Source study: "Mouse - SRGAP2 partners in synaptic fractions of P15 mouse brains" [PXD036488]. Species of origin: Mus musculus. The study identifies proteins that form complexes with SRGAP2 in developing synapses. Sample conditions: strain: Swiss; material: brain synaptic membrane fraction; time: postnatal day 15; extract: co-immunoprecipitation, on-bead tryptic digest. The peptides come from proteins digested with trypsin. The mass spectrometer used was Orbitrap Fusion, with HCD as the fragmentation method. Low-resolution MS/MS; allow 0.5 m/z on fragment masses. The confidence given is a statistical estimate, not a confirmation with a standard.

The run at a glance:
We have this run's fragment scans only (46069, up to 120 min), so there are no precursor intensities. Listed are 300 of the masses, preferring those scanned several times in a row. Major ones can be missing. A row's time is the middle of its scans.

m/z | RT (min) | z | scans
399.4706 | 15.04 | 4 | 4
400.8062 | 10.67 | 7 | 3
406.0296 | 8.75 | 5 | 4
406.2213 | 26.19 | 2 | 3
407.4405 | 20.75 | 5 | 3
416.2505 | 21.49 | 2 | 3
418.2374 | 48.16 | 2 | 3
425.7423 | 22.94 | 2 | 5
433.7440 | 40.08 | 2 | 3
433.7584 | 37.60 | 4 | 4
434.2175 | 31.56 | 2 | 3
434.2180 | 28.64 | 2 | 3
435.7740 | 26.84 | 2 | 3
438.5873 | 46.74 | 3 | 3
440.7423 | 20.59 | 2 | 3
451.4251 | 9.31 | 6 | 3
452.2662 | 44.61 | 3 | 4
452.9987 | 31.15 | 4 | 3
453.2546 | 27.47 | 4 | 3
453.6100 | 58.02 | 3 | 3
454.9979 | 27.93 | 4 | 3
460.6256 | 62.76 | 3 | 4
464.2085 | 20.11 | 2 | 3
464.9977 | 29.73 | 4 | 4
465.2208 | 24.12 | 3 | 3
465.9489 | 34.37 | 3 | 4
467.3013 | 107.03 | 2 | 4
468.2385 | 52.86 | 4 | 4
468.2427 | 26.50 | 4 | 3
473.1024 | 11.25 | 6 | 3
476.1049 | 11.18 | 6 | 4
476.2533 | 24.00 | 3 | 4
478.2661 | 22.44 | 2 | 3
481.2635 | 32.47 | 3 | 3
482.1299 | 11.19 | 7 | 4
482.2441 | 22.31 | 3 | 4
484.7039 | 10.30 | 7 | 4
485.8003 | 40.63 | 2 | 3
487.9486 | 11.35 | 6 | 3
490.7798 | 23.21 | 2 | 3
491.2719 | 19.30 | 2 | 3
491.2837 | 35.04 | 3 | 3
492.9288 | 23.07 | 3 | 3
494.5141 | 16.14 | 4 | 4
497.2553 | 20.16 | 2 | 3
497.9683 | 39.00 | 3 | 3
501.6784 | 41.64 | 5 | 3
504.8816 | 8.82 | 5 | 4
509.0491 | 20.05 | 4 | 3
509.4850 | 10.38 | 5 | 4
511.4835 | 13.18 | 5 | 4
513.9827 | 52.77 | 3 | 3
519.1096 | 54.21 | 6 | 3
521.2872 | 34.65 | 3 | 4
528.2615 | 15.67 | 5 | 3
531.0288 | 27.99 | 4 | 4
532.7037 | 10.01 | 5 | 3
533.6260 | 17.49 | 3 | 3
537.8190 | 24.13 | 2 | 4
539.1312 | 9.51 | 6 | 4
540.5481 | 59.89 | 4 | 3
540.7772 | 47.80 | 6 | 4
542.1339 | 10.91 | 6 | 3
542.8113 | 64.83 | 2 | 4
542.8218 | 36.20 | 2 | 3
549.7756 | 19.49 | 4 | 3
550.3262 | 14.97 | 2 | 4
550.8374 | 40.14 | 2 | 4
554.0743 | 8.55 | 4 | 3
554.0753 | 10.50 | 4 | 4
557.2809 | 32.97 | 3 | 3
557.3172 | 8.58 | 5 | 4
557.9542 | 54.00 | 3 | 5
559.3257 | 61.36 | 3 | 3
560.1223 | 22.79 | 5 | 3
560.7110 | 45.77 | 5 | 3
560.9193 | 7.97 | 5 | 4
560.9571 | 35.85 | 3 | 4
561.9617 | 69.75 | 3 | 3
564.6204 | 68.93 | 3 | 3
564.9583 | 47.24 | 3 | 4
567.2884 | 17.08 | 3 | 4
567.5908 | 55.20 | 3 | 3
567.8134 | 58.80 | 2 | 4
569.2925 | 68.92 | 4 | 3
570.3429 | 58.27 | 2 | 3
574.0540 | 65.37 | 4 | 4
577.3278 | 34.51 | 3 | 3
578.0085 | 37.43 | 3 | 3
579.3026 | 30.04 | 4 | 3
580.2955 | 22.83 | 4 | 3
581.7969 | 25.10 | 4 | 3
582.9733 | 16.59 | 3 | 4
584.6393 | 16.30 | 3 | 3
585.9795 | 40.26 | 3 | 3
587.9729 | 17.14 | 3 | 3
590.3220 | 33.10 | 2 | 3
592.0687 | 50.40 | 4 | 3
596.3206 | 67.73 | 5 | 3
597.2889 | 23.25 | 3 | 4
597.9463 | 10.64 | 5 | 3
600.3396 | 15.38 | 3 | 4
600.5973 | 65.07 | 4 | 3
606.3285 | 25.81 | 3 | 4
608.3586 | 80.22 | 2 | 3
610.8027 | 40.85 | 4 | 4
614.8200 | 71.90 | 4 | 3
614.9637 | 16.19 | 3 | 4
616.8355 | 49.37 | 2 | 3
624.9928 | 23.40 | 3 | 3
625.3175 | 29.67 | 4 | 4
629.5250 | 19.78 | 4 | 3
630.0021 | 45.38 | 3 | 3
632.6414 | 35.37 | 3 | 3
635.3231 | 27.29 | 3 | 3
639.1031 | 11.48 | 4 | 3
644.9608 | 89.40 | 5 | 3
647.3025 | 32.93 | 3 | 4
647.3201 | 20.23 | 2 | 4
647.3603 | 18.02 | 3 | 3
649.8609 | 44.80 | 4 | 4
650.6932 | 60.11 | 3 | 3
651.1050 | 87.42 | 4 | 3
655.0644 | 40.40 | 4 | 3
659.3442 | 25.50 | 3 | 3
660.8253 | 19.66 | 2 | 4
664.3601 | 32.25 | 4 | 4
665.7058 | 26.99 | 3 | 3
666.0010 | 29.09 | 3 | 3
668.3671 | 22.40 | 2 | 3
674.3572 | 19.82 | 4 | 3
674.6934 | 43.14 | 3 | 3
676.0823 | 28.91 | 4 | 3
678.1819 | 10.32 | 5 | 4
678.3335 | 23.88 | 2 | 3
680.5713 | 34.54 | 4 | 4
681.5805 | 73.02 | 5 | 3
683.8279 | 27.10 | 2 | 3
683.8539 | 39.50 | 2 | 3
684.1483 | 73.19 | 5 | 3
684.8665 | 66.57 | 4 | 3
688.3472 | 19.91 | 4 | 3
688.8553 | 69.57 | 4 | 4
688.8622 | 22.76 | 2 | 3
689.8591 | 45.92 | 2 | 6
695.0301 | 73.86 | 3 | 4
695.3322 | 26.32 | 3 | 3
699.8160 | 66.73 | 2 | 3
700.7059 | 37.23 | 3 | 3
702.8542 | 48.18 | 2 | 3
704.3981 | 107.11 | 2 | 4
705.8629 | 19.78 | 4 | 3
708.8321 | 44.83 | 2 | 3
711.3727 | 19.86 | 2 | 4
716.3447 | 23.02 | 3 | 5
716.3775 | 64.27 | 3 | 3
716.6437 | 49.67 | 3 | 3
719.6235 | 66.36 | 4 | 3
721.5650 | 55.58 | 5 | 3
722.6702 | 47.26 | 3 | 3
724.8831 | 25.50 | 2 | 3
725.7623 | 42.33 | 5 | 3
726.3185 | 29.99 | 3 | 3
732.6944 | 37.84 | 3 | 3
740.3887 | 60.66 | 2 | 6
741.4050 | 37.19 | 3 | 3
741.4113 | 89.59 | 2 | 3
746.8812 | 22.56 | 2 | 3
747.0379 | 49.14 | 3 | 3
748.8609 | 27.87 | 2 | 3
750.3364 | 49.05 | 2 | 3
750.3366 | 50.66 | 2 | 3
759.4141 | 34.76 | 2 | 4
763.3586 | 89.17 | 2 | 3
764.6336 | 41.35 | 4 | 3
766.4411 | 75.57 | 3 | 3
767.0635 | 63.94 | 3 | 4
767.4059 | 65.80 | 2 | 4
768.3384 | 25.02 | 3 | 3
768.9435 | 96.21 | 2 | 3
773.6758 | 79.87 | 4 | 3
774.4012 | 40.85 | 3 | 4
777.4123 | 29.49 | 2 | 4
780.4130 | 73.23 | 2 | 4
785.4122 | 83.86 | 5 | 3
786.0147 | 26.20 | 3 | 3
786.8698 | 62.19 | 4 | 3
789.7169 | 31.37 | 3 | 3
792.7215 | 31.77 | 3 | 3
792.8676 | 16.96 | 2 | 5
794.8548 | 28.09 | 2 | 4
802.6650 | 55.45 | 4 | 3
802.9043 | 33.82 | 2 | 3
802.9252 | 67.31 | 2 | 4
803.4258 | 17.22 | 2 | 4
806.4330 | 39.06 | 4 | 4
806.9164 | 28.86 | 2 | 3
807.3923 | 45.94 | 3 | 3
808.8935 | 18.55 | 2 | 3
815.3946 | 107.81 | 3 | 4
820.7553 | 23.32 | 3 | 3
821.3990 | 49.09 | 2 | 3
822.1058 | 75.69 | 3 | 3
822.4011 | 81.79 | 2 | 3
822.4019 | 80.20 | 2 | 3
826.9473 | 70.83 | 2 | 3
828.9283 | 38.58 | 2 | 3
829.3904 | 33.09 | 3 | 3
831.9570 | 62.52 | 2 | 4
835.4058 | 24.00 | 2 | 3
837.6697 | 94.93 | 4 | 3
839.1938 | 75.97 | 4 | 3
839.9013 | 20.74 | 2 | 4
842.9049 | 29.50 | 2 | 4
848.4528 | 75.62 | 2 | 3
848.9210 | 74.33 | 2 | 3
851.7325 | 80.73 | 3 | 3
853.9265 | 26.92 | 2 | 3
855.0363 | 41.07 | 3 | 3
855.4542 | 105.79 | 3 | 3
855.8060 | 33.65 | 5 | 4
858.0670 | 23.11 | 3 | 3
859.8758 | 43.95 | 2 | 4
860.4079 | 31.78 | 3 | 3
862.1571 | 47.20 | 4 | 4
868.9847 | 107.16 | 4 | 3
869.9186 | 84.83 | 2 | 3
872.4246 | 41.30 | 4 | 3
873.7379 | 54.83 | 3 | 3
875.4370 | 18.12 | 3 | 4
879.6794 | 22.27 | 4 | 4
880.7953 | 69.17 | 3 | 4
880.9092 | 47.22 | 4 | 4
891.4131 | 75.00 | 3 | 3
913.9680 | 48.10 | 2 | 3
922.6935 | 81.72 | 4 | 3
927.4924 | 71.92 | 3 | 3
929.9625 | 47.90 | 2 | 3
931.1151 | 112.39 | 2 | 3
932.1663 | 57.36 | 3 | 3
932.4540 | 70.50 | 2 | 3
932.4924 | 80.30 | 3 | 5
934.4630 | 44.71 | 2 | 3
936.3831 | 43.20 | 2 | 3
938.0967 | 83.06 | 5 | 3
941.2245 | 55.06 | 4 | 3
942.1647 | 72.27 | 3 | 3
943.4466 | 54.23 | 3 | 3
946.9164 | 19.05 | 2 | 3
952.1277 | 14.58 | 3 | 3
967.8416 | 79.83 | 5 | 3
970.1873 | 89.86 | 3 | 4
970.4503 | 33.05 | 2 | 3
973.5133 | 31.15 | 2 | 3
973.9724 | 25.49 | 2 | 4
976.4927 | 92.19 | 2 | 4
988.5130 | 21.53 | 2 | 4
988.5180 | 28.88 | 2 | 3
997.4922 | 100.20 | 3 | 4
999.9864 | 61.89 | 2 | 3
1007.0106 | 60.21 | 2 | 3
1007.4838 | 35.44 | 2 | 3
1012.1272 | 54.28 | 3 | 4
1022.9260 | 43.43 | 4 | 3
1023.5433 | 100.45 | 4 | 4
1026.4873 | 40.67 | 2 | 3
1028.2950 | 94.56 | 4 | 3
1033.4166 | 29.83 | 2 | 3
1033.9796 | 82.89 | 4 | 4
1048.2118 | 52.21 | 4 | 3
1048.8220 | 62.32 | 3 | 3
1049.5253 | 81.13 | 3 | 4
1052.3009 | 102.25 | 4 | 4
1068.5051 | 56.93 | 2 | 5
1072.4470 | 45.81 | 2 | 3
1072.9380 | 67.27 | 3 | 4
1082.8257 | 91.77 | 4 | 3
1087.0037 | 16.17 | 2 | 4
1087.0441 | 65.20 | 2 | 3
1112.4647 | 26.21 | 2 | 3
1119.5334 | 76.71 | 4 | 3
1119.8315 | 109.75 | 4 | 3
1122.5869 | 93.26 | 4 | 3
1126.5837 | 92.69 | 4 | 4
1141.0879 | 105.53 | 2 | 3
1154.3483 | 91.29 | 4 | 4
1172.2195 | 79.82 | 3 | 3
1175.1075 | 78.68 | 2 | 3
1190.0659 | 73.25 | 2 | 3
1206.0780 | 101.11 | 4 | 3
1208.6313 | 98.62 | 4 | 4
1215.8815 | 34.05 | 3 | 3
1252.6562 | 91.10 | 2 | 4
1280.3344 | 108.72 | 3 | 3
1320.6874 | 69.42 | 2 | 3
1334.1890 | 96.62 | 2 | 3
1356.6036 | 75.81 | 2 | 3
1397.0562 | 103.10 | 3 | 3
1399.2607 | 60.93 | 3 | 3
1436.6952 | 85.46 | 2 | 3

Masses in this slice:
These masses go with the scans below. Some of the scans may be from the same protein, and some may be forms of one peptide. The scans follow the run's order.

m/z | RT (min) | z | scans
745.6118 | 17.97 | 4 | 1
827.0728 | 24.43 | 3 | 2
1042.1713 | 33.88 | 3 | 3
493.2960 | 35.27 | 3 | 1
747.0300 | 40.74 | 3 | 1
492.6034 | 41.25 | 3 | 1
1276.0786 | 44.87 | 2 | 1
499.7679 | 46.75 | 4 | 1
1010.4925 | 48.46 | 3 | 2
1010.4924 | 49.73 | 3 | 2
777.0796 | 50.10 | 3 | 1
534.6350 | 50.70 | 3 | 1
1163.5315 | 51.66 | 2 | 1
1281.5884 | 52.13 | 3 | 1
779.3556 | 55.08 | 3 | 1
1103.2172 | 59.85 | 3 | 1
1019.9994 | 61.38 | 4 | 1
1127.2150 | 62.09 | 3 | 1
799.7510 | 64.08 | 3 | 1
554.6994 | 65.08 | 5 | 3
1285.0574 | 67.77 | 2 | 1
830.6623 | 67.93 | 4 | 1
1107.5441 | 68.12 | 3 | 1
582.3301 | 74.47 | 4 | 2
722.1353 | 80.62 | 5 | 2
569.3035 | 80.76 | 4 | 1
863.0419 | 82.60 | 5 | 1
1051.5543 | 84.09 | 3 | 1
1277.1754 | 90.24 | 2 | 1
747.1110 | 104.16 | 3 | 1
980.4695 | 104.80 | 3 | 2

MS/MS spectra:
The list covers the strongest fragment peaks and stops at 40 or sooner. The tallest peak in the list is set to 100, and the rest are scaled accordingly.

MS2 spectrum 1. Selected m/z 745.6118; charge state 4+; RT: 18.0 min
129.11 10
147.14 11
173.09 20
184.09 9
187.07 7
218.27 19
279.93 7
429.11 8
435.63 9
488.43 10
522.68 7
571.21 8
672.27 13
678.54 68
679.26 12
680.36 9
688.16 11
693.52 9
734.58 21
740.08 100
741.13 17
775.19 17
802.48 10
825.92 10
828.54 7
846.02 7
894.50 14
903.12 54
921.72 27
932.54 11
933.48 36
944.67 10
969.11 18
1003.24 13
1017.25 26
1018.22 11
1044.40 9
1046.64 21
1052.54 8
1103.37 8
Best candidate: RQNSSDSISSLNSITSHSSIGSSKDADAK
P(correct): 90%
Protein: Neuron navigator 1 (Nav1, Q8CH77)
Peak annotations:
129.11 → a1 or y1-H2O
147.14 → y1
218.27 → y2
488.43 → b9++
688.16 → b6
734.58 → y7
775.19 → b7
802.48 → y16++
846.02 → y17++
903.12 → y18++
921.72 → b27+++
1003.24 → y20++
1044.40 → b10-H2O
1046.64 → y21++
1103.37 → y22++

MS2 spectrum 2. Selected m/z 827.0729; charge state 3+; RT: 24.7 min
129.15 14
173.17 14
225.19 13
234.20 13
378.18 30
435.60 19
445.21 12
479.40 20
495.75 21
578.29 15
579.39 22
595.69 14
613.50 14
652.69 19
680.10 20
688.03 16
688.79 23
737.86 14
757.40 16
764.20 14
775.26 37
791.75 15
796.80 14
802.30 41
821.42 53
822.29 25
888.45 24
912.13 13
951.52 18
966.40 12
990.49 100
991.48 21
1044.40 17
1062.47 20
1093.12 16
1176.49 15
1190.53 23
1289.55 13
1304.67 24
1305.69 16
Relative to scan 1, the neutral mass is about 500.22 Da lighter. Shifted by that mass, divided by the ion's charge: that scan's y7 to 234.20 (y2 here), y17++ to 595.69 (y12++ here), y18++ to 652.69 (y13++ here), y21++ to 796.80 (y16++ here).
Best candidate: RQNSSDSISSLNSITSHSSIGSSK
P(correct): 99%
Protein: Neuron navigator 1 (Nav1, Q8CH77)
Peak annotations:
129.15 → a1 or y1-H2O
234.20 → y2
378.18 → y4
435.60 → y13+++ or b8-H2O++
445.21 → y9++ or b8++
495.75 → y10++
578.29 → y6
595.69 → y12++
652.69 → y13++
688.79 → b13++
757.40 → b7-H2O
775.26 → b7 or y23+++
796.80 → y16++
802.30 → y8
821.42 → precursor-H2O+++
888.45 → b8
951.52 → b18++
990.49 → y10
991.48 → y10 isotope
1044.40 → b10-H2O
1062.47 → b10
1190.53 → y12
1289.55 → b12
1304.67 → y13
1305.69 → y13 isotope

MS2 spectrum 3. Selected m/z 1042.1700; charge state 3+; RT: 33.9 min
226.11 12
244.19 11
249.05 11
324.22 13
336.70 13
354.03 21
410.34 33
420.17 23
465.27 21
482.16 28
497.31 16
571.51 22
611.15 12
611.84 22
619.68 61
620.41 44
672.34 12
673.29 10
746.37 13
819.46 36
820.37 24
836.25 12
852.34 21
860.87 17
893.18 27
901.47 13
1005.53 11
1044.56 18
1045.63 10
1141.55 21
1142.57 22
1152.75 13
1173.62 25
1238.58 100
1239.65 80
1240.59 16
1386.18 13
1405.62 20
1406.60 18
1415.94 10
Best candidate: M[Oxidation]TPSGFQQQQQQPQQQPPPQPPQPQPR
P(correct): 90%
Protein: Myocyte-specific enhancer factor 2A (Mef2a, Q60929)
Peak annotations:
249.05 → b2
410.34 → y7++
497.31 → y4
571.51 → y10++
619.68 → y11++
819.46 → y7
820.37 → y7 isotope
860.87 → y15++
1044.56 → y9
1045.63 → y9 isotope
1141.55 → y10
1238.58 → y11
1239.65 → y11 isotope
1405.62 → b12
1406.60 → b12 isotope

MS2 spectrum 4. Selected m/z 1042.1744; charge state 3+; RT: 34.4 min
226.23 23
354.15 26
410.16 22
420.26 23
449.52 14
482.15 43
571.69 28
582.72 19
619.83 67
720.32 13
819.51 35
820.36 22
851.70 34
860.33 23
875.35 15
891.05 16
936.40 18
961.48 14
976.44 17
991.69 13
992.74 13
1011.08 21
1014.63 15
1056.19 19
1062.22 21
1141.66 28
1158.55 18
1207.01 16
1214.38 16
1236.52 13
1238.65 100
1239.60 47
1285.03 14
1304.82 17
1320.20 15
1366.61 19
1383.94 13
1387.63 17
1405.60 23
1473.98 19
Same precursor as scan 3. The peaks in common include that scan's b12, y7, y7++, y10, y11 and y11++.
Best candidate: M[Oxidation]TPSGFQQQQQQPQQQPPPQPPQPQPR
P(correct): 60%
Also possible: something else (40%)
Protein: Myocyte-specific enhancer factor 2A (Mef2a, Q60929), if the peptide is right
Peak annotations:
410.16 → y7++
619.83 → y11++
819.51 → y7
820.36 → y7 isotope
860.33 → y15++
875.35 → b8-H2O
1141.66 → y10
1238.65 → y11
1239.60 → y11 isotope
1366.61 → y12
1387.63 → b12-H2O
1405.60 → b12

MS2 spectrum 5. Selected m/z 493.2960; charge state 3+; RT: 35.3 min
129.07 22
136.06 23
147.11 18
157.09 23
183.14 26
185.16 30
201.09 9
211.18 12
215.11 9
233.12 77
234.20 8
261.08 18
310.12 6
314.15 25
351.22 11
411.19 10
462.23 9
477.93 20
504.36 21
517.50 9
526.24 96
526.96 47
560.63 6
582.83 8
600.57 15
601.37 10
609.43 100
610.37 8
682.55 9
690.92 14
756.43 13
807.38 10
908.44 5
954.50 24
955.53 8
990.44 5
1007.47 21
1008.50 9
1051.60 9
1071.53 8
Best candidate: LAELPPTPLRATAK
P(correct): 99%
Protein: Neuron navigator 1 (Nav1, Q8CH77)
Peak annotations:
129.07 → y1-H2O
147.11 → y1
157.09 → a2
185.16 → b2
201.09 → y2-NH3
314.15 → b3
351.22 → y10+++
477.93 → y9++
517.50 → y10-H2O++
526.24 → y10++
582.83 → y11++
756.43 → y7
954.50 → y9
955.53 → y9 isotope
1051.60 → y10
1071.53 → b10-NH3

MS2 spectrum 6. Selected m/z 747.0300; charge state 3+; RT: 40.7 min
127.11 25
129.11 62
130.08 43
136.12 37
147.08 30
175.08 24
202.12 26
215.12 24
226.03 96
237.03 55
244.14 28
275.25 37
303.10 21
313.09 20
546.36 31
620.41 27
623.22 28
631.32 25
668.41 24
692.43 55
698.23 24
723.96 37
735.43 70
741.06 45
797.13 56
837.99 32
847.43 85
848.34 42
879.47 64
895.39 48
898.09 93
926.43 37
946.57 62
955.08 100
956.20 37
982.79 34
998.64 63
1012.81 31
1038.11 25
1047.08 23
Best candidate: [Acetyl]-SNSNTTQETLEIMKESEKK
P(correct): 99%
Protein: R3H domain-containing protein 2 (R3hdm2, Q80TM6)
Peak annotations:
129.11 → y1-H2O
147.08 → y1
244.14 → b2
275.25 → y2
303.10 → a3
313.09 → b3-H2O
546.36 → b5
620.41 → y5
668.41 → y11++
741.06 → precursor-H2O+++
797.13 → y13++
847.43 → y14++
879.47 → y7
898.09 → y15++
955.08 → y16++
982.79 → b17++
998.64 → y17++
1038.11 → b18-H2O++

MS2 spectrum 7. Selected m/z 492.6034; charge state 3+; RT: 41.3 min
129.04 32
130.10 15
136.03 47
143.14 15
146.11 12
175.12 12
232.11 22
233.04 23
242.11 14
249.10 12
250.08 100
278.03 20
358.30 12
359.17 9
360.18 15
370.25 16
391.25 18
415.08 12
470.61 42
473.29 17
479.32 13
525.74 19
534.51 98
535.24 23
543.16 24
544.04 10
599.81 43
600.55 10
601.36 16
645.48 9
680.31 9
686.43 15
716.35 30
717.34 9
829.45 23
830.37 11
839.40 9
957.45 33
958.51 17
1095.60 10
Best candidate: NYLQQLDQLKGR
P(correct): 99%
Protein: Golgb1 protein (Golgb1, B2RWW2)
Peak annotations:
136.03 → imm. Y
175.12 → y1
232.11 → y2
250.08 → a2
278.03 → b2
360.18 → y3
391.25 → b3
415.08 → y7++
473.29 → y4
479.32 → y8++
543.16 → y9++
599.81 → y10++
601.36 → y5
716.35 → y6
717.34 → y6 isotope
829.45 → y7
830.37 → y7 isotope
957.45 → y8
958.51 → y8 isotope

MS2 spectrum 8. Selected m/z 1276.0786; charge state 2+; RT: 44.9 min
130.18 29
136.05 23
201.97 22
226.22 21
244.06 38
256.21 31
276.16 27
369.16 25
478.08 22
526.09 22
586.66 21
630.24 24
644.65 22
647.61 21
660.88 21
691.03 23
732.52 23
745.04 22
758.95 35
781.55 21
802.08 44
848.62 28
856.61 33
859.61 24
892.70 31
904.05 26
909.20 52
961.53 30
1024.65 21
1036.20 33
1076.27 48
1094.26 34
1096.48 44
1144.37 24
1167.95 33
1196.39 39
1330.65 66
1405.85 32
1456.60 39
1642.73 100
Best candidate: AGPGTTYNFPQSPSANEMTNNQPK
P(correct): 90%
Protein: Melanoma-associated antigen D1 (Maged1, Q9QYH6)
Peak annotations:
130.18 → y1-NH3
136.05 → imm. Y
226.22 → b3
244.06 → y2
630.24 → b7-H2O
909.20 → b9
961.53 → y8
1330.65 → y12
1405.85 → b14
1642.73 → y15

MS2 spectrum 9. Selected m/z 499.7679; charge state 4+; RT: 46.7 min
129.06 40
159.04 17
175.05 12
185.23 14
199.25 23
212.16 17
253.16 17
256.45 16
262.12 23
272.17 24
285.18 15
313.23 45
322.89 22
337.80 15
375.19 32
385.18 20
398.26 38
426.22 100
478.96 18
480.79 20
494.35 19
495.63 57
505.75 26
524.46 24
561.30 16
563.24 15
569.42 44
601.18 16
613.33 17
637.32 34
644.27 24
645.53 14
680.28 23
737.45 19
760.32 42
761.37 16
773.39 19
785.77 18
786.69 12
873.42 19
Best candidate: RGVIPNSFDHIFTHISR
P(correct): 99%
Protein: Kinesin-like protein KIF3B (Kif3b, Q61771)
Peak annotations:
129.06 → a1
175.05 → y1
262.12 → y2
285.18 → a3
313.23 → b3
337.80 → y8+++
375.19 → y3
398.26 → a4
426.22 → b4
505.75 → y8++
524.46 → y13+++
563.24 → y9++
613.33 → y5
637.32 → b6
680.28 → y11++
737.45 → y12++
760.32 → y6
761.37 → y6 isotope
785.77 → y13++
873.42 → y7

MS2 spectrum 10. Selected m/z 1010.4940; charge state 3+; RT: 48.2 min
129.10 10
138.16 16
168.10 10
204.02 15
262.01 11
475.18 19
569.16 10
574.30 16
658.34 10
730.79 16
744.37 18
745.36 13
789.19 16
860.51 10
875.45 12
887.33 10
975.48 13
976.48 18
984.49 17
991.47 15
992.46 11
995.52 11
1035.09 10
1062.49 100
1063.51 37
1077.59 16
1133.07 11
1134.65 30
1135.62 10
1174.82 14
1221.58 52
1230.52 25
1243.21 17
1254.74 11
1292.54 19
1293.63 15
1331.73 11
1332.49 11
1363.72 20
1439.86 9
Best candidate: NFSVGRQTTAPATM[Oxidation]STAASGTTMGLVEQAK
P(correct): 99%
Protein: Calcium/calmodulin-dependent protein kinase type II subunit beta (Camk2b, P28652)
Peak annotations:
129.10 → y1-H2O
262.01 → b2
475.18 → y4
574.30 → y5
744.37 → y7
860.51 → b17-H2O++
875.45 → y8
975.48 → y20-H2O++
976.48 → y9
984.49 → y20++
991.47 → b9
992.46 → b9 isotope
1062.49 → b10
1063.51 → b10 isotope
1077.59 → y10
1134.65 → y11
1135.62 → y11 isotope
1221.58 → y12
1230.52 → b12
1292.54 → y13
1293.63 → y13 isotope
1331.73 → b13
1363.72 → y14

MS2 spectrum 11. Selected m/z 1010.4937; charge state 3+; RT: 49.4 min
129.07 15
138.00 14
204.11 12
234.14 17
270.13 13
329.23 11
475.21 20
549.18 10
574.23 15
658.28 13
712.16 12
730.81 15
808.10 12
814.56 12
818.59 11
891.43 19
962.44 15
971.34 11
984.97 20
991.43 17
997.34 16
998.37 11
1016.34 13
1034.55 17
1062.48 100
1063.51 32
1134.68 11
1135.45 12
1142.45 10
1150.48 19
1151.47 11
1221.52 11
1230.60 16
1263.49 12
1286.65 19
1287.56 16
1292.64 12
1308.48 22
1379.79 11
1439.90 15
Best candidate: NFSVGRQTTAPATM[Oxidation]STAASGTTMGLVEQAK
P(correct): 45%
Also possible: NFSVGRQTTAPATMSTAASGTTM[Oxidation]GLVEQAK (45%)
Protein: Calcium/calmodulin-dependent protein kinase type II subunit beta (Camk2b, P28652)
Peak annotations for the first candidate:
129.07 → y1-H2O
234.14 → a2
329.23 → y3-NH3
475.21 → y4
574.23 → y5
891.43 → y18-H2O++
984.97 → y20++
991.43 → b9
1062.48 → b10
1063.51 → b10 isotope
1134.68 → y11 or b23-H2O++
1142.45 → b11-NH3
1221.52 → y12
1230.60 → b12
1263.49 → y25++
1292.64 → y13

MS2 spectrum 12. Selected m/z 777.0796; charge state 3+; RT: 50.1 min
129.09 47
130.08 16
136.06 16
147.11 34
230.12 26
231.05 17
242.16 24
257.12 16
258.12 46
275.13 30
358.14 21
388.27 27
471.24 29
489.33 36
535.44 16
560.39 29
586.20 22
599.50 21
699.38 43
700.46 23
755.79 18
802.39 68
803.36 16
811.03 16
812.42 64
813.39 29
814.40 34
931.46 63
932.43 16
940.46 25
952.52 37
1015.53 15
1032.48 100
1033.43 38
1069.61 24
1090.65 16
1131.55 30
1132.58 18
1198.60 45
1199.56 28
Best candidate: TKQIDLLQEEVTENQATIQK
P(correct): 99%
Protein: Golgb1 protein (Golgb1, B2RWW2)
Peak annotations:
129.09 → y1-H2O
147.11 → y1
230.12 → b2
257.12 → y2-H2O
258.12 → y2-NH3
275.13 → y2
358.14 → b3
388.27 → y3
471.24 → b4 or y4-H2O
489.33 → y4
535.44 → b9++
560.39 → y5
586.20 → b5
699.38 → b6
700.46 → b6 isotope
802.39 → y7
803.36 → y7 isotope
812.42 → b7
813.39 → b7 isotope
931.46 → y8
932.43 → y8 isotope
940.46 → b8
1015.53 → y9-NH3
1032.48 → y9
1033.43 → y9 isotope
1069.61 → b9
1131.55 → y10
1132.58 → y10 isotope
1198.60 → b10
1199.56 → b10 isotope

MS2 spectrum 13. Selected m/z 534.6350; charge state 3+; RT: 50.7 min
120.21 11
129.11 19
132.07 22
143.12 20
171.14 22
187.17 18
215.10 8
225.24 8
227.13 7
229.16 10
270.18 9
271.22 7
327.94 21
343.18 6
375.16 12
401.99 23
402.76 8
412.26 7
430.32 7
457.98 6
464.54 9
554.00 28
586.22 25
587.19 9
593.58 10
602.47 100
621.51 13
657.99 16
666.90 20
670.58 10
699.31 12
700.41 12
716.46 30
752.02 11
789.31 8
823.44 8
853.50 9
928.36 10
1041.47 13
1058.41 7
Best candidate: VAVEPPWPLNRAPR
P(correct): 99%
Protein: Alpha-tubulin N-acetyltransferase 1 (Atat1, Q8K341)
Peak annotations:
143.12 → a2
171.14 → b2
270.18 → b3
343.18 → y3
401.99 → y10+++
412.26 → y7++
554.00 → y9++
602.47 → y10++
621.51 → b11-H2O++
666.90 → y11++
716.46 → y12++
752.02 → y13++
823.44 → y7

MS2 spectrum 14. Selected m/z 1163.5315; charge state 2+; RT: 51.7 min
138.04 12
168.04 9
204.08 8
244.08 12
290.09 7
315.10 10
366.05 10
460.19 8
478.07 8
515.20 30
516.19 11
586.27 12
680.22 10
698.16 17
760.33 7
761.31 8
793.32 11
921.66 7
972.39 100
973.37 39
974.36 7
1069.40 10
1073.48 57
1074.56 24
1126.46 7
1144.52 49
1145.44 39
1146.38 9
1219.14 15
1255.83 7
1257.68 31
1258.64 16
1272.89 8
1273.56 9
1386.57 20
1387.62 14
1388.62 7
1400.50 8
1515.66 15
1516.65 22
Best candidate: SASSYSDIEEIATPDSSAPSSPK
P(correct): 99%
Protein: Neuron navigator 1 (Nav1, Q8CH77)
Peak annotations:
244.08 → y2
315.10 → b4-H2O
478.07 → b5-H2O
515.20 → y5
516.19 → y5 isotope
586.27 → y6
680.22 → b7-H2O
698.16 → b7
760.33 → y8
793.32 → b8-H2O
972.39 → y10
973.37 → y10 isotope
1069.40 → b10
1073.48 → y11
1074.56 → y11 isotope
1126.46 → y12-H2O
1144.52 → y12
1145.44 → y12 isotope
1257.68 → y13
1258.64 → y13 isotope
1386.57 → y14
1387.62 → y14 isotope
1515.66 → y15

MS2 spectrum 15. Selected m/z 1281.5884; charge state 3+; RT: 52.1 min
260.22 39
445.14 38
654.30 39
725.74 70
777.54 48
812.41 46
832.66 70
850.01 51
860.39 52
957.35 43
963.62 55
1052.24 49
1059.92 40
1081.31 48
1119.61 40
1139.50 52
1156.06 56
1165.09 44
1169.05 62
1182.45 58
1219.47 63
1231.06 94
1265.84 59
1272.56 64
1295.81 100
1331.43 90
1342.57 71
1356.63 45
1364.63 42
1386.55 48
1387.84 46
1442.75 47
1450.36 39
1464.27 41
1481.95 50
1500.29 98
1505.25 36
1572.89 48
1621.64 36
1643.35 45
Best candidate: unidentified

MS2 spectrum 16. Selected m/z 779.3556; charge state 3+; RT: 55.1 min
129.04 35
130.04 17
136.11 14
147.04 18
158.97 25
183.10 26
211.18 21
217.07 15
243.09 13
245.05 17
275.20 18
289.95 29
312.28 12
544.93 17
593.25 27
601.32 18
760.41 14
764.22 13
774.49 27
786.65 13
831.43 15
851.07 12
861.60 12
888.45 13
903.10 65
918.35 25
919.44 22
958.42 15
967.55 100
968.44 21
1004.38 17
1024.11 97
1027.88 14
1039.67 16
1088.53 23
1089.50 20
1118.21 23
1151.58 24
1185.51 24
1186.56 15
Best candidate: TGMIESNRDFPGLSDDYYGAK
P(correct): 99%
Protein: Disks large homolog 3 (Dlg3, P70175)
Peak annotations:
129.04 → y1-H2O
136.11 → imm. Y
147.04 → y1
158.97 → b2
275.20 → y3
289.95 → b3
544.93 → y10++
593.25 → y11++
601.32 → y5
831.43 → y7
903.10 → y16++
918.35 → y8
958.42 → y17-H2O++
967.55 → y17++
1004.38 → b9
1024.11 → y18++
1088.53 → y10
1118.21 → y20++
1151.58 → b10
1185.51 → y11
1186.56 → y11 isotope

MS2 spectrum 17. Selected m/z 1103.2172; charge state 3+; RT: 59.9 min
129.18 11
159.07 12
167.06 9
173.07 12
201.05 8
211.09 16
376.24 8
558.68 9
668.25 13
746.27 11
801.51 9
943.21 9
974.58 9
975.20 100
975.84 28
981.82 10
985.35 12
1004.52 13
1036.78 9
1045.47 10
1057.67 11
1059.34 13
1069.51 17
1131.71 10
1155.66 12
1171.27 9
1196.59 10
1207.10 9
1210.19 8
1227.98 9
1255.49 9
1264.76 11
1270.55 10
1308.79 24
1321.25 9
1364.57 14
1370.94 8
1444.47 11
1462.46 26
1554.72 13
Best candidate: TVPSPPISPQALVEGENDEQSSPDQVSAAKTK selected as M+1
P(correct): 55%
Also possible: something else (45%)
Protein: E3 ubiquitin-protein ligase UBR4 (Ubr4, A2AN08), if the peptide is right
Peak annotations:
129.18 → y1-H2O
173.07 → a2
201.05 → b2
376.24 → y3
975.20 → y28+++
1004.52 → b10
1045.47 → b20++
1057.67 → b11-H2O
1069.51 → y31+++
1131.71 → y11
1207.10 → y23-H2O++
1264.76 → y24++
1364.57 → y26++

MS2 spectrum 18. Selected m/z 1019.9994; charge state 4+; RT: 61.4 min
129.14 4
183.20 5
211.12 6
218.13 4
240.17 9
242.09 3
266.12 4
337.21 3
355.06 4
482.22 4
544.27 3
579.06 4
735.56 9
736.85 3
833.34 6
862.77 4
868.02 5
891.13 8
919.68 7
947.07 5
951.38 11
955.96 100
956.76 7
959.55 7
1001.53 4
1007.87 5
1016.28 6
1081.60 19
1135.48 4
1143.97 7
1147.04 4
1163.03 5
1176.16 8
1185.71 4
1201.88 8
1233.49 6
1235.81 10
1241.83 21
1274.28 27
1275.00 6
Best candidate: GSLPPAALEPQTTVIHNPVDGIKESSDSTNTTIEDEDAK
P(correct): 90%
Protein: Calcium/calmodulin-dependent protein kinase type II subunit beta (Camk2b, P28652)
Peak annotations:
129.14 → y1-H2O
218.13 → y2
240.17 → b3-H2O
337.21 → b4-H2O
355.06 → b4
1081.60 → y30+++ or b32-NH3+++
1135.48 → y10
1176.16 → y22++
1185.71 → y33+++
1235.81 → y35-H2O+++ or a13
1241.83 → y35+++
1274.28 → y36+++

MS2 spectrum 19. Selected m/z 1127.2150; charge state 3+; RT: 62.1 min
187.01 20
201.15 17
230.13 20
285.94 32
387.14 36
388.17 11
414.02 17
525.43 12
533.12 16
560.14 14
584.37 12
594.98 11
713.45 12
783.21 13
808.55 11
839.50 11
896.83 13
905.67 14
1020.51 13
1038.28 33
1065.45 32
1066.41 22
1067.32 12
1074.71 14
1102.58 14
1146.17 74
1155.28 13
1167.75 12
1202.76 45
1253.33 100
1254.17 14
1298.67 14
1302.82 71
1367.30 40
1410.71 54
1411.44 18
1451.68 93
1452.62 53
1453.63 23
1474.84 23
Best candidate: SDTQQSEVTLSEPSVLSSTSQFQAEPVEGRR
P(correct): 90%
Protein: Isoform 3 of Ankyrin-2 (Ank2, Q8C8R3-3) (or a close relative)
Peak annotations:
414.02 → b4-H2O
560.14 → b5
594.98 → y10++
713.45 → y6
896.83 → y16++
1038.28 → y19++
1102.58 → y20++
1146.17 → y21++
1202.76 → y22++
1253.33 → y23++
1298.67 → y11-H2O
1302.82 → y24++
1367.30 → y25++
1410.71 → y26++
1474.84 → y27++

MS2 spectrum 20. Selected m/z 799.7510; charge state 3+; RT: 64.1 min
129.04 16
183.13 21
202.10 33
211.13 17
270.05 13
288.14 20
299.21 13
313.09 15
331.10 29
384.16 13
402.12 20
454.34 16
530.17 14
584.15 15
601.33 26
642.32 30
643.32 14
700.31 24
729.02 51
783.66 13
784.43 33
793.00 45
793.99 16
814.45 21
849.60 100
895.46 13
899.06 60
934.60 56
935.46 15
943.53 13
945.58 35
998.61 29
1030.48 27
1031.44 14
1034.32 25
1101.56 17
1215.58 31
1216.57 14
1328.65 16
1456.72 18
Best candidate: NSEAQAVIQGALNASEATPKELR
P(correct): 99%
Protein: Neuron navigator 1 (Nav1, Q8CH77)
Peak annotations:
202.10 → b2
288.14 → y2
313.09 → b3-H2O
331.10 → b3
384.16 → b4-H2O
402.12 → b4
530.17 → b5
584.15 → b6-NH3
601.33 → b6
642.32 → y5
643.32 → y5 isotope
700.31 → b7 or y13++
729.02 → y14++
793.00 → y15++
814.45 → y7
849.60 → y16++
899.06 → y17++
934.60 → y18++
943.53 → y8
998.61 → y19++
1030.48 → y9
1031.44 → y9 isotope
1034.32 → y20++
1101.56 → y10
1215.58 → y11
1216.57 → y11 isotope
1328.65 → y12
1456.72 → y14

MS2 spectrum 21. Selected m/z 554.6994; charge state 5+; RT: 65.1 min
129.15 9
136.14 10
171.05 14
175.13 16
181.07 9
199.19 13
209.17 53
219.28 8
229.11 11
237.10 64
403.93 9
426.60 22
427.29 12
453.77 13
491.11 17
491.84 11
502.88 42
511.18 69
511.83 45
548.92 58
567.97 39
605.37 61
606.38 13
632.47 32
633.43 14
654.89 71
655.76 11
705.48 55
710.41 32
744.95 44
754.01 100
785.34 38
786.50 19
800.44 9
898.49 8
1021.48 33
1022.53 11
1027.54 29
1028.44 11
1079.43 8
Best candidate: HVPRAVFVDLEPTVIDEVRTGTYR
P(correct): 99%
Protein: Tubulin alpha-1A chain (Tuba1a, P68369) (or a close relative)
Peak annotations:
136.14 → imm. Y
175.13 → y1
209.17 → a2
237.10 → b2
453.77 → b8++
511.18 → b9++
548.92 → y9++
567.97 → b10++
605.37 → y10++
632.47 → b11++
654.89 → y11++ or y17+++
705.48 → y12++
754.01 → y13++
1021.48 → b9
1022.53 → b9 isotope
1079.43 → y9-NH3

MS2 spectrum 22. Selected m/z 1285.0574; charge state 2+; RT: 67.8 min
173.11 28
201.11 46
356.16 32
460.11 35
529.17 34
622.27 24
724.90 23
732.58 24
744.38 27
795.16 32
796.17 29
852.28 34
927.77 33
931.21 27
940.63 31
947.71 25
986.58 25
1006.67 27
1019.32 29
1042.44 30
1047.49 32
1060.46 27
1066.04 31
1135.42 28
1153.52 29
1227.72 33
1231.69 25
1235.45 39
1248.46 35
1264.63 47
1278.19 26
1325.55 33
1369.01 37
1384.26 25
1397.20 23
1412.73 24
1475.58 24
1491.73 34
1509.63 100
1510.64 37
Best candidate: SLGDSSLATDLPSAKDDFEEDNNE
P(correct): 90%
Protein: Isoform 3 of Ankyrin-2 (Ank2, Q8C8R3-3)
Peak annotations:
173.11 → a2
201.11 → b2
460.11 → b5
529.17 → b6-H2O
947.71 → b10
1042.44 → b11-H2O
1060.46 → b11
1325.55 → y11
1412.73 → y12
1509.63 → y13
1510.64 → y13 isotope

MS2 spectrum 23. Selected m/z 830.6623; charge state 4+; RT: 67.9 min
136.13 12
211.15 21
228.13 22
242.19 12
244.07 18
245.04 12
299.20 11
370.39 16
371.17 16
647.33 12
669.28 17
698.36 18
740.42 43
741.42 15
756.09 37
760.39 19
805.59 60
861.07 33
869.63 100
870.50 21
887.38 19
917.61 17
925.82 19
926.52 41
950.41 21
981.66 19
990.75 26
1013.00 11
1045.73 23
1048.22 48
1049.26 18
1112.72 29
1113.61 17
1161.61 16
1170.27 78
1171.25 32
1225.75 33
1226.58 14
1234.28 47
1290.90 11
Best candidate: VQAALDAALQDEDEIQVDASSFESTASRKPK
P(correct): 99%
Protein: Kinesin-like protein KIF3B (Kif3b, Q61771)
Peak annotations:
211.15 → b2-NH3
228.13 → b2
242.19 → b5++
244.07 → y2
299.20 → b3
370.39 → b4
669.28 → b7
698.36 → y13++
740.42 → b8
741.42 → b8 isotope
756.09 → y14++
805.59 → y15++
861.07 → y23+++
869.63 → y16++
925.82 → y17++
981.66 → b10 or y18-H2O++
990.75 → y18++
1048.22 → y19++
1112.72 → y20++
1170.27 → y21++
1225.75 → b12
1226.58 → b12 isotope
1234.28 → y22++
1290.90 → y23++

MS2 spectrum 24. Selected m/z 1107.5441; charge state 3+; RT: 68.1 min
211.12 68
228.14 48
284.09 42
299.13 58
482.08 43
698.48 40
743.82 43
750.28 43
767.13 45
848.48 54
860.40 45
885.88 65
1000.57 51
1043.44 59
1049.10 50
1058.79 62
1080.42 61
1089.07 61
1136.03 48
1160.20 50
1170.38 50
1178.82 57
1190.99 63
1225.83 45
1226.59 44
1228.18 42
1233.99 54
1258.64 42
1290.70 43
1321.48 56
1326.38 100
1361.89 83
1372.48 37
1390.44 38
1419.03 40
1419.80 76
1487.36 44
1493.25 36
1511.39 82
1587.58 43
Best candidate: VQAALDAALQDEDEIQVDASSFESTASRKPK selected as M+1
P(correct): 20%
Also possible: VQAALDAALQDEDEIQ[Deamidated]VDASSFESTASRKPK (10%); VQAALDAALQ[Deamidated]DEDEIQVDASSFESTASRKPK (5%); something else (65%)
Protein: Kinesin-like protein KIF3B (Kif3b, Q61771), if the peptide is right
Peak annotations for the first candidate:
228.14 → b2
299.13 → b3
698.48 → y13++
1058.79 → b30+++
1170.38 → y21++
1233.99 → y22++
1290.70 → y23++
1326.38 → y24++
1361.89 → y25++
1419.03 → y26++
1511.39 → y28++
1587.58 → b30++

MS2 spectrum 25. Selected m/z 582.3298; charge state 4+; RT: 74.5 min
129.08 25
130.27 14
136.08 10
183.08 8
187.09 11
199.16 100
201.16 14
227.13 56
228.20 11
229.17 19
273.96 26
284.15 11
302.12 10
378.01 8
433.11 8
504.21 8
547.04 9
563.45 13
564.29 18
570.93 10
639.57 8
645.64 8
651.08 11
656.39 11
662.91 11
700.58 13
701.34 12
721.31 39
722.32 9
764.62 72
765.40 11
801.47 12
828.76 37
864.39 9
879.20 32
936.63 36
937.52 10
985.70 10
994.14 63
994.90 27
Best candidate: ILLDDTQSEAARVLADNLKLK
P(correct): 99%
Protein: Golgb1 protein (Golgb1, B2RWW2)
Peak annotations:
129.08 → y1-H2O
199.16 → a2
227.13 → b2
656.39 → y12++
721.31 → y13++
764.62 → y14++
801.47 → y7
828.76 → y15++
879.20 → y16++
936.63 → y17++
994.14 → y18++

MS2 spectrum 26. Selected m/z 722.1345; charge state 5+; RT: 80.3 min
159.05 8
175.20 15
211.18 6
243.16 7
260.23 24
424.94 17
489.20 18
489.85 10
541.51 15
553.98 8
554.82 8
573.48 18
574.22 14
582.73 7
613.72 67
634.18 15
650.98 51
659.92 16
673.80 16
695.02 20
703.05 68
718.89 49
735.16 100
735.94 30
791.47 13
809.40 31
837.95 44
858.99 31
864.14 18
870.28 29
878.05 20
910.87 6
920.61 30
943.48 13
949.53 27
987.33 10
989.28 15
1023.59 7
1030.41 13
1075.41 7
Best candidate: none found

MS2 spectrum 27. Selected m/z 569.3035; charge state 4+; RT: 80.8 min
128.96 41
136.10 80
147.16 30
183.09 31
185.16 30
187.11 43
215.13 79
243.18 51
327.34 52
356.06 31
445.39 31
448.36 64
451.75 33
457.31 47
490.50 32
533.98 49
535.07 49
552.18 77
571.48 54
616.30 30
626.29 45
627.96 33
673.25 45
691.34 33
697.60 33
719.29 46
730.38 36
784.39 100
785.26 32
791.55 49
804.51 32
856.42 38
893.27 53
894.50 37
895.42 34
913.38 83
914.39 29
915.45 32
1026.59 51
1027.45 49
Best candidate: LKDFEPYLEILESYSTKAK
P(correct): 99%
Protein: Sphingosine-1-phosphate lyase 1 (Sgpl1, Q8R0X7)
Peak annotations:
128.96 → y1-H2O
136.10 → imm. Y
147.16 → y1
691.34 → y12++
730.38 → b6
784.39 → y7
785.26 → y7 isotope
893.27 → b7
913.38 → y8
1026.59 → y9

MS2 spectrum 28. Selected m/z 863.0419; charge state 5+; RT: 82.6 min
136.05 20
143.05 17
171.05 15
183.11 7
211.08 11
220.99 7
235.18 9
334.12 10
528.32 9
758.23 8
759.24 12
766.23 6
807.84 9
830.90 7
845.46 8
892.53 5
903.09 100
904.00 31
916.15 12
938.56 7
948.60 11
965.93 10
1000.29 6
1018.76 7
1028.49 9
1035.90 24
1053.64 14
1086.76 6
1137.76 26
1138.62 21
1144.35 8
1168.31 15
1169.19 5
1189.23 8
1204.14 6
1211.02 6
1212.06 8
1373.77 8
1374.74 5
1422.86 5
Best candidate: VAYVQLAHGQTFTFPDLFPEKDPRSPEPLEEELPQQR selected as M+2
P(correct): 90%
Protein: Large ribosomal subunit protein uL23m (Mrpl23, O35972)
Peak annotations:
136.05 → imm. Y
143.05 → a2
171.05 → b2
334.12 → b3
528.32 → y4
807.84 → y20+++
830.90 → b15++
903.09 → y15++
916.15 → y23+++
1028.49 → y8
1137.76 → y19++ or b30+++
1211.02 → y20++
1373.77 → y23++

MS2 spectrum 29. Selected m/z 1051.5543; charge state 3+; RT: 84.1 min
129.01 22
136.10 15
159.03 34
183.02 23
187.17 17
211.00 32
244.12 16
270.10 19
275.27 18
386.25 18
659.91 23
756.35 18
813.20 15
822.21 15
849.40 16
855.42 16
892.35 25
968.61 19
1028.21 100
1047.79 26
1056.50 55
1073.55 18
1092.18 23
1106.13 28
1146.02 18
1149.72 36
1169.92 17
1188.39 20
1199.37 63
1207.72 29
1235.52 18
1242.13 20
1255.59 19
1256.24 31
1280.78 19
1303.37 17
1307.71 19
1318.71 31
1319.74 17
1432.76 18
Best candidate: WAQSGLIVSVGPPVESINPETVSGLSTGDKK
P(correct): 90%
Protein: HECT domain E3 ubiquitin protein ligase 4 (Hectd4, E9Q2E4)
Peak annotations:
129.01 → y1-H2O
159.03 → imm. W
275.27 → y2
386.25 → b3
659.91 → y13++
756.35 → b7
855.42 → b8
892.35 → y9
1028.21 → y20++
1056.50 → y21++
1106.13 → y22++
1149.72 → y23++
1199.37 → y24++
1255.59 → y25++
1303.37 → b26++ or y26-H2O++
1318.71 → y13
1319.74 → y13 isotope
1432.76 → y14

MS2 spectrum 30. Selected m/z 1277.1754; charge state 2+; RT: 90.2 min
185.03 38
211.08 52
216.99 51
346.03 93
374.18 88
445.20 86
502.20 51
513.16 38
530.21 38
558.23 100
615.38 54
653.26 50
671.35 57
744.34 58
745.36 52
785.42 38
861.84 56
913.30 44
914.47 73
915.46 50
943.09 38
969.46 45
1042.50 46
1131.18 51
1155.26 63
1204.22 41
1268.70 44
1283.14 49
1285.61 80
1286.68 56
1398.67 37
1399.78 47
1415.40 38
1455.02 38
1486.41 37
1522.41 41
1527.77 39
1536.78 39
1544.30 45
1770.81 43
Best candidate: SEEVLLLQDQINEQGLEIQNLK
P(correct): 99%
Protein: Golgb1 protein (Golgb1, B2RWW2)
Peak annotations:
216.99 → b2
346.03 → b3
374.18 → y3
445.20 → b4
502.20 → y4
530.21 → a5
558.23 → b5
615.38 → y5
653.26 → b6-H2O
671.35 → b6
744.34 → y6
914.47 → y8
915.46 → y8 isotope
1042.50 → y9
1285.61 → y11
1286.68 → y11 isotope
1398.67 → y12

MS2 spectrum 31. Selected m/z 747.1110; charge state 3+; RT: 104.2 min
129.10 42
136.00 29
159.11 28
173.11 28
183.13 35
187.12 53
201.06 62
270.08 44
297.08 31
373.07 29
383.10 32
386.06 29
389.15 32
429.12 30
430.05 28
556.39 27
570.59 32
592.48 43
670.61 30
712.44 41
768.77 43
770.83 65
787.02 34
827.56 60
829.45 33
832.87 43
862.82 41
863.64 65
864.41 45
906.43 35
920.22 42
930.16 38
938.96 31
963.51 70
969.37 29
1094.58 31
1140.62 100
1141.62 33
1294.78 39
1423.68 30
Best candidate: LSLSNAISTVLPLTQLRWVK
P(correct): 90%
Protein: Cytoplasmic dynein 1 heavy chain 1 (Dync1h1, Q9JHU4)
Peak annotations:
129.10 → y1-H2O
159.11 → imm. W
173.11 → a2
183.13 → b2-H2O
201.06 → b2
373.07 → a4
770.83 → y13++
827.56 → y14++
829.45 → y6
862.82 → y15++
920.22 → y16++
963.51 → y17++
969.37 → b10-NH3
1140.62 → y9
1141.62 → y9 isotope

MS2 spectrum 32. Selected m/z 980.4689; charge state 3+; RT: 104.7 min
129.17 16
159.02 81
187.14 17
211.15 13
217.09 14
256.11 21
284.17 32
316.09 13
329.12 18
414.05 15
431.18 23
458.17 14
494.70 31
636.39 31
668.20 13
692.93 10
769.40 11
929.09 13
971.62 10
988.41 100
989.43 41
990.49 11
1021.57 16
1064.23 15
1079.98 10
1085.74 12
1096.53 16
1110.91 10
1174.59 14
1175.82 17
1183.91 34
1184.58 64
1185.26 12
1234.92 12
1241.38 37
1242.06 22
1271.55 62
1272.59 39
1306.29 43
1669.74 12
Best candidate: AAWEDPVEWVRDTLPWPSAQQDQSK
P(correct): 90%
Protein: Neuron navigator 1 (Nav1, Q8CH77)
Peak annotations:
129.17 → y1-H2O
159.02 → imm. W
217.09 → y2-NH3
329.12 → b3
458.17 → b4
494.70 → y9++
636.39 → y11++
692.93 → y12++
769.40 → b7 or b13-H2O++
988.41 → y9
989.43 → y9 isotope
1021.57 → y17++
1174.59 → y10
1184.58 → y20++
1241.38 → y21++
1271.55 → y11
1272.59 → y11 isotope
1306.29 → y22++

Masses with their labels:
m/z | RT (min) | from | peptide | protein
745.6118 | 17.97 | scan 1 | RQNSSDSISSLNSITSHSSIGSSKDADAK | Nav1
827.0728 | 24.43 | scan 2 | RQNSSDSISSLNSITSHSSIGSSK | Nav1
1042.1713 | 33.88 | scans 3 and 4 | M[Oxidation]TPSGFQQQQQQPQQQPPPQPPQPQPR | Mef2a
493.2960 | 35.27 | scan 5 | LAELPPTPLRATAK | Nav1
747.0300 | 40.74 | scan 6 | [Acetyl]-SNSNTTQETLEIMKESEKK | R3hdm2
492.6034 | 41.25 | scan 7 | NYLQQLDQLKGR | Golgb1
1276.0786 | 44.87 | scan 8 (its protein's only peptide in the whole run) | AGPGTTYNFPQSPSANEMTNNQPK | Maged1 (rests on one peptide)
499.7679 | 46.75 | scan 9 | RGVIPNSFDHIFTHISR | Kif3b
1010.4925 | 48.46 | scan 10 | NFSVGRQTTAPATM[Oxidation]STAASGTTMGLVEQAK | Camk2b
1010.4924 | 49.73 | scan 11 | NFSVGRQTTAPATM[Oxidation]STAASGTTMGLVEQAK (site uncertain) | Camk2b
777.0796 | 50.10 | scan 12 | TKQIDLLQEEVTENQATIQK | Golgb1
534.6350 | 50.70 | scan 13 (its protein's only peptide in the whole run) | VAVEPPWPLNRAPR | Atat1 (rests on one peptide)
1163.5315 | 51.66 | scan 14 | SASSYSDIEEIATPDSSAPSSPK | Nav1
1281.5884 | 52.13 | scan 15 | unknown | -
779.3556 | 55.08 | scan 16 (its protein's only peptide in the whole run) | TGMIESNRDFPGLSDDYYGAK | Dlg3 (rests on one peptide)
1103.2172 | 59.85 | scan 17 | TVPSPPISPQALVEGENDEQSSPDQVSAAKTK selected as M+1 (uncertain) | Ubr4, if the peptide is right
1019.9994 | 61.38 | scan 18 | GSLPPAALEPQTTVIHNPVDGIKESSDSTNTTIEDEDAK | Camk2b
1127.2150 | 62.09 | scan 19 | SDTQQSEVTLSEPSVLSSTSQFQAEPVEGRR | Ank2 (or a close relative)
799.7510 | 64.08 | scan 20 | NSEAQAVIQGALNASEATPKELR | Nav1
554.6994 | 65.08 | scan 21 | HVPRAVFVDLEPTVIDEVRTGTYR | Tuba1a (or a close relative)
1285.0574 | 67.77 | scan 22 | SLGDSSLATDLPSAKDDFEEDNNE | Ank2
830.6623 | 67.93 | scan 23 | VQAALDAALQDEDEIQVDASSFESTASRKPK | Kif3b
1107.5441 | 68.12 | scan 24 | VQAALDAALQDEDEIQVDASSFESTASRKPK selected as M+1 (only a guess) | Kif3b, if the peptide is right
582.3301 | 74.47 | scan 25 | ILLDDTQSEAARVLADNLKLK | Golgb1
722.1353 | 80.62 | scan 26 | unknown | -
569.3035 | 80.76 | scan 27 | LKDFEPYLEILESYSTKAK | Sgpl1
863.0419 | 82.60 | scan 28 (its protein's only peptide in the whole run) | VAYVQLAHGQTFTFPDLFPEKDPRSPEPLEEELPQQR selected as M+2 | Mrpl23 (rests on one peptide)
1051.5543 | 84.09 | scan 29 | WAQSGLIVSVGPPVESINPETVSGLSTGDKK | Hectd4
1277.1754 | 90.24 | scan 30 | SEEVLLLQDQINEQGLEIQNLK | Golgb1
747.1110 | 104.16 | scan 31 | LSLSNAISTVLPLTQLRWVK | Dync1h1
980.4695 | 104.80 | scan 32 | AAWEDPVEWVRDTLPWPSAQQDQSK | Nav1

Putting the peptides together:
- Scans 1, 2, 5, 14, 20 and 32: 6 peptides of Neuron navigator 1 (Nav1, Q8CH77). These scans cover residues 779-792, 1151-1173, 1176-1204, 1231-1253 and 1784-1808 of its 1875 residues.
- Scans 7, 12, 25 and 30: 4 peptides of Golgb1 protein (Golgb1, B2RWW2). These scans cover residues 1099-1118, 1325-1346, 1825-1836 and 2070-2090 of its 3238 residues.
- Scans 9 and 23: 2 peptides of Kinesin-like protein KIF3B (Kif3b, Q61771). These scans cover residues 116-132 and 684-714 of its 747 residues. Scan 24 may belong here too.
- Scans 10, 11 and 18: 2 peptides of Calcium/calmodulin-dependent protein kinase type II subunit beta (Camk2b, P28652). These scans cover residues 313-342 and 370-408 of its 542 residues.
- Scans 19 and 22: 2 peptides of Isoform 3 of Ankyrin-2 (Ank2, Q8C8R3-3). These scans cover residues 979-1009 and 1027-1050 of its 1050 residues. 1 of the peptides could also come from a close relative.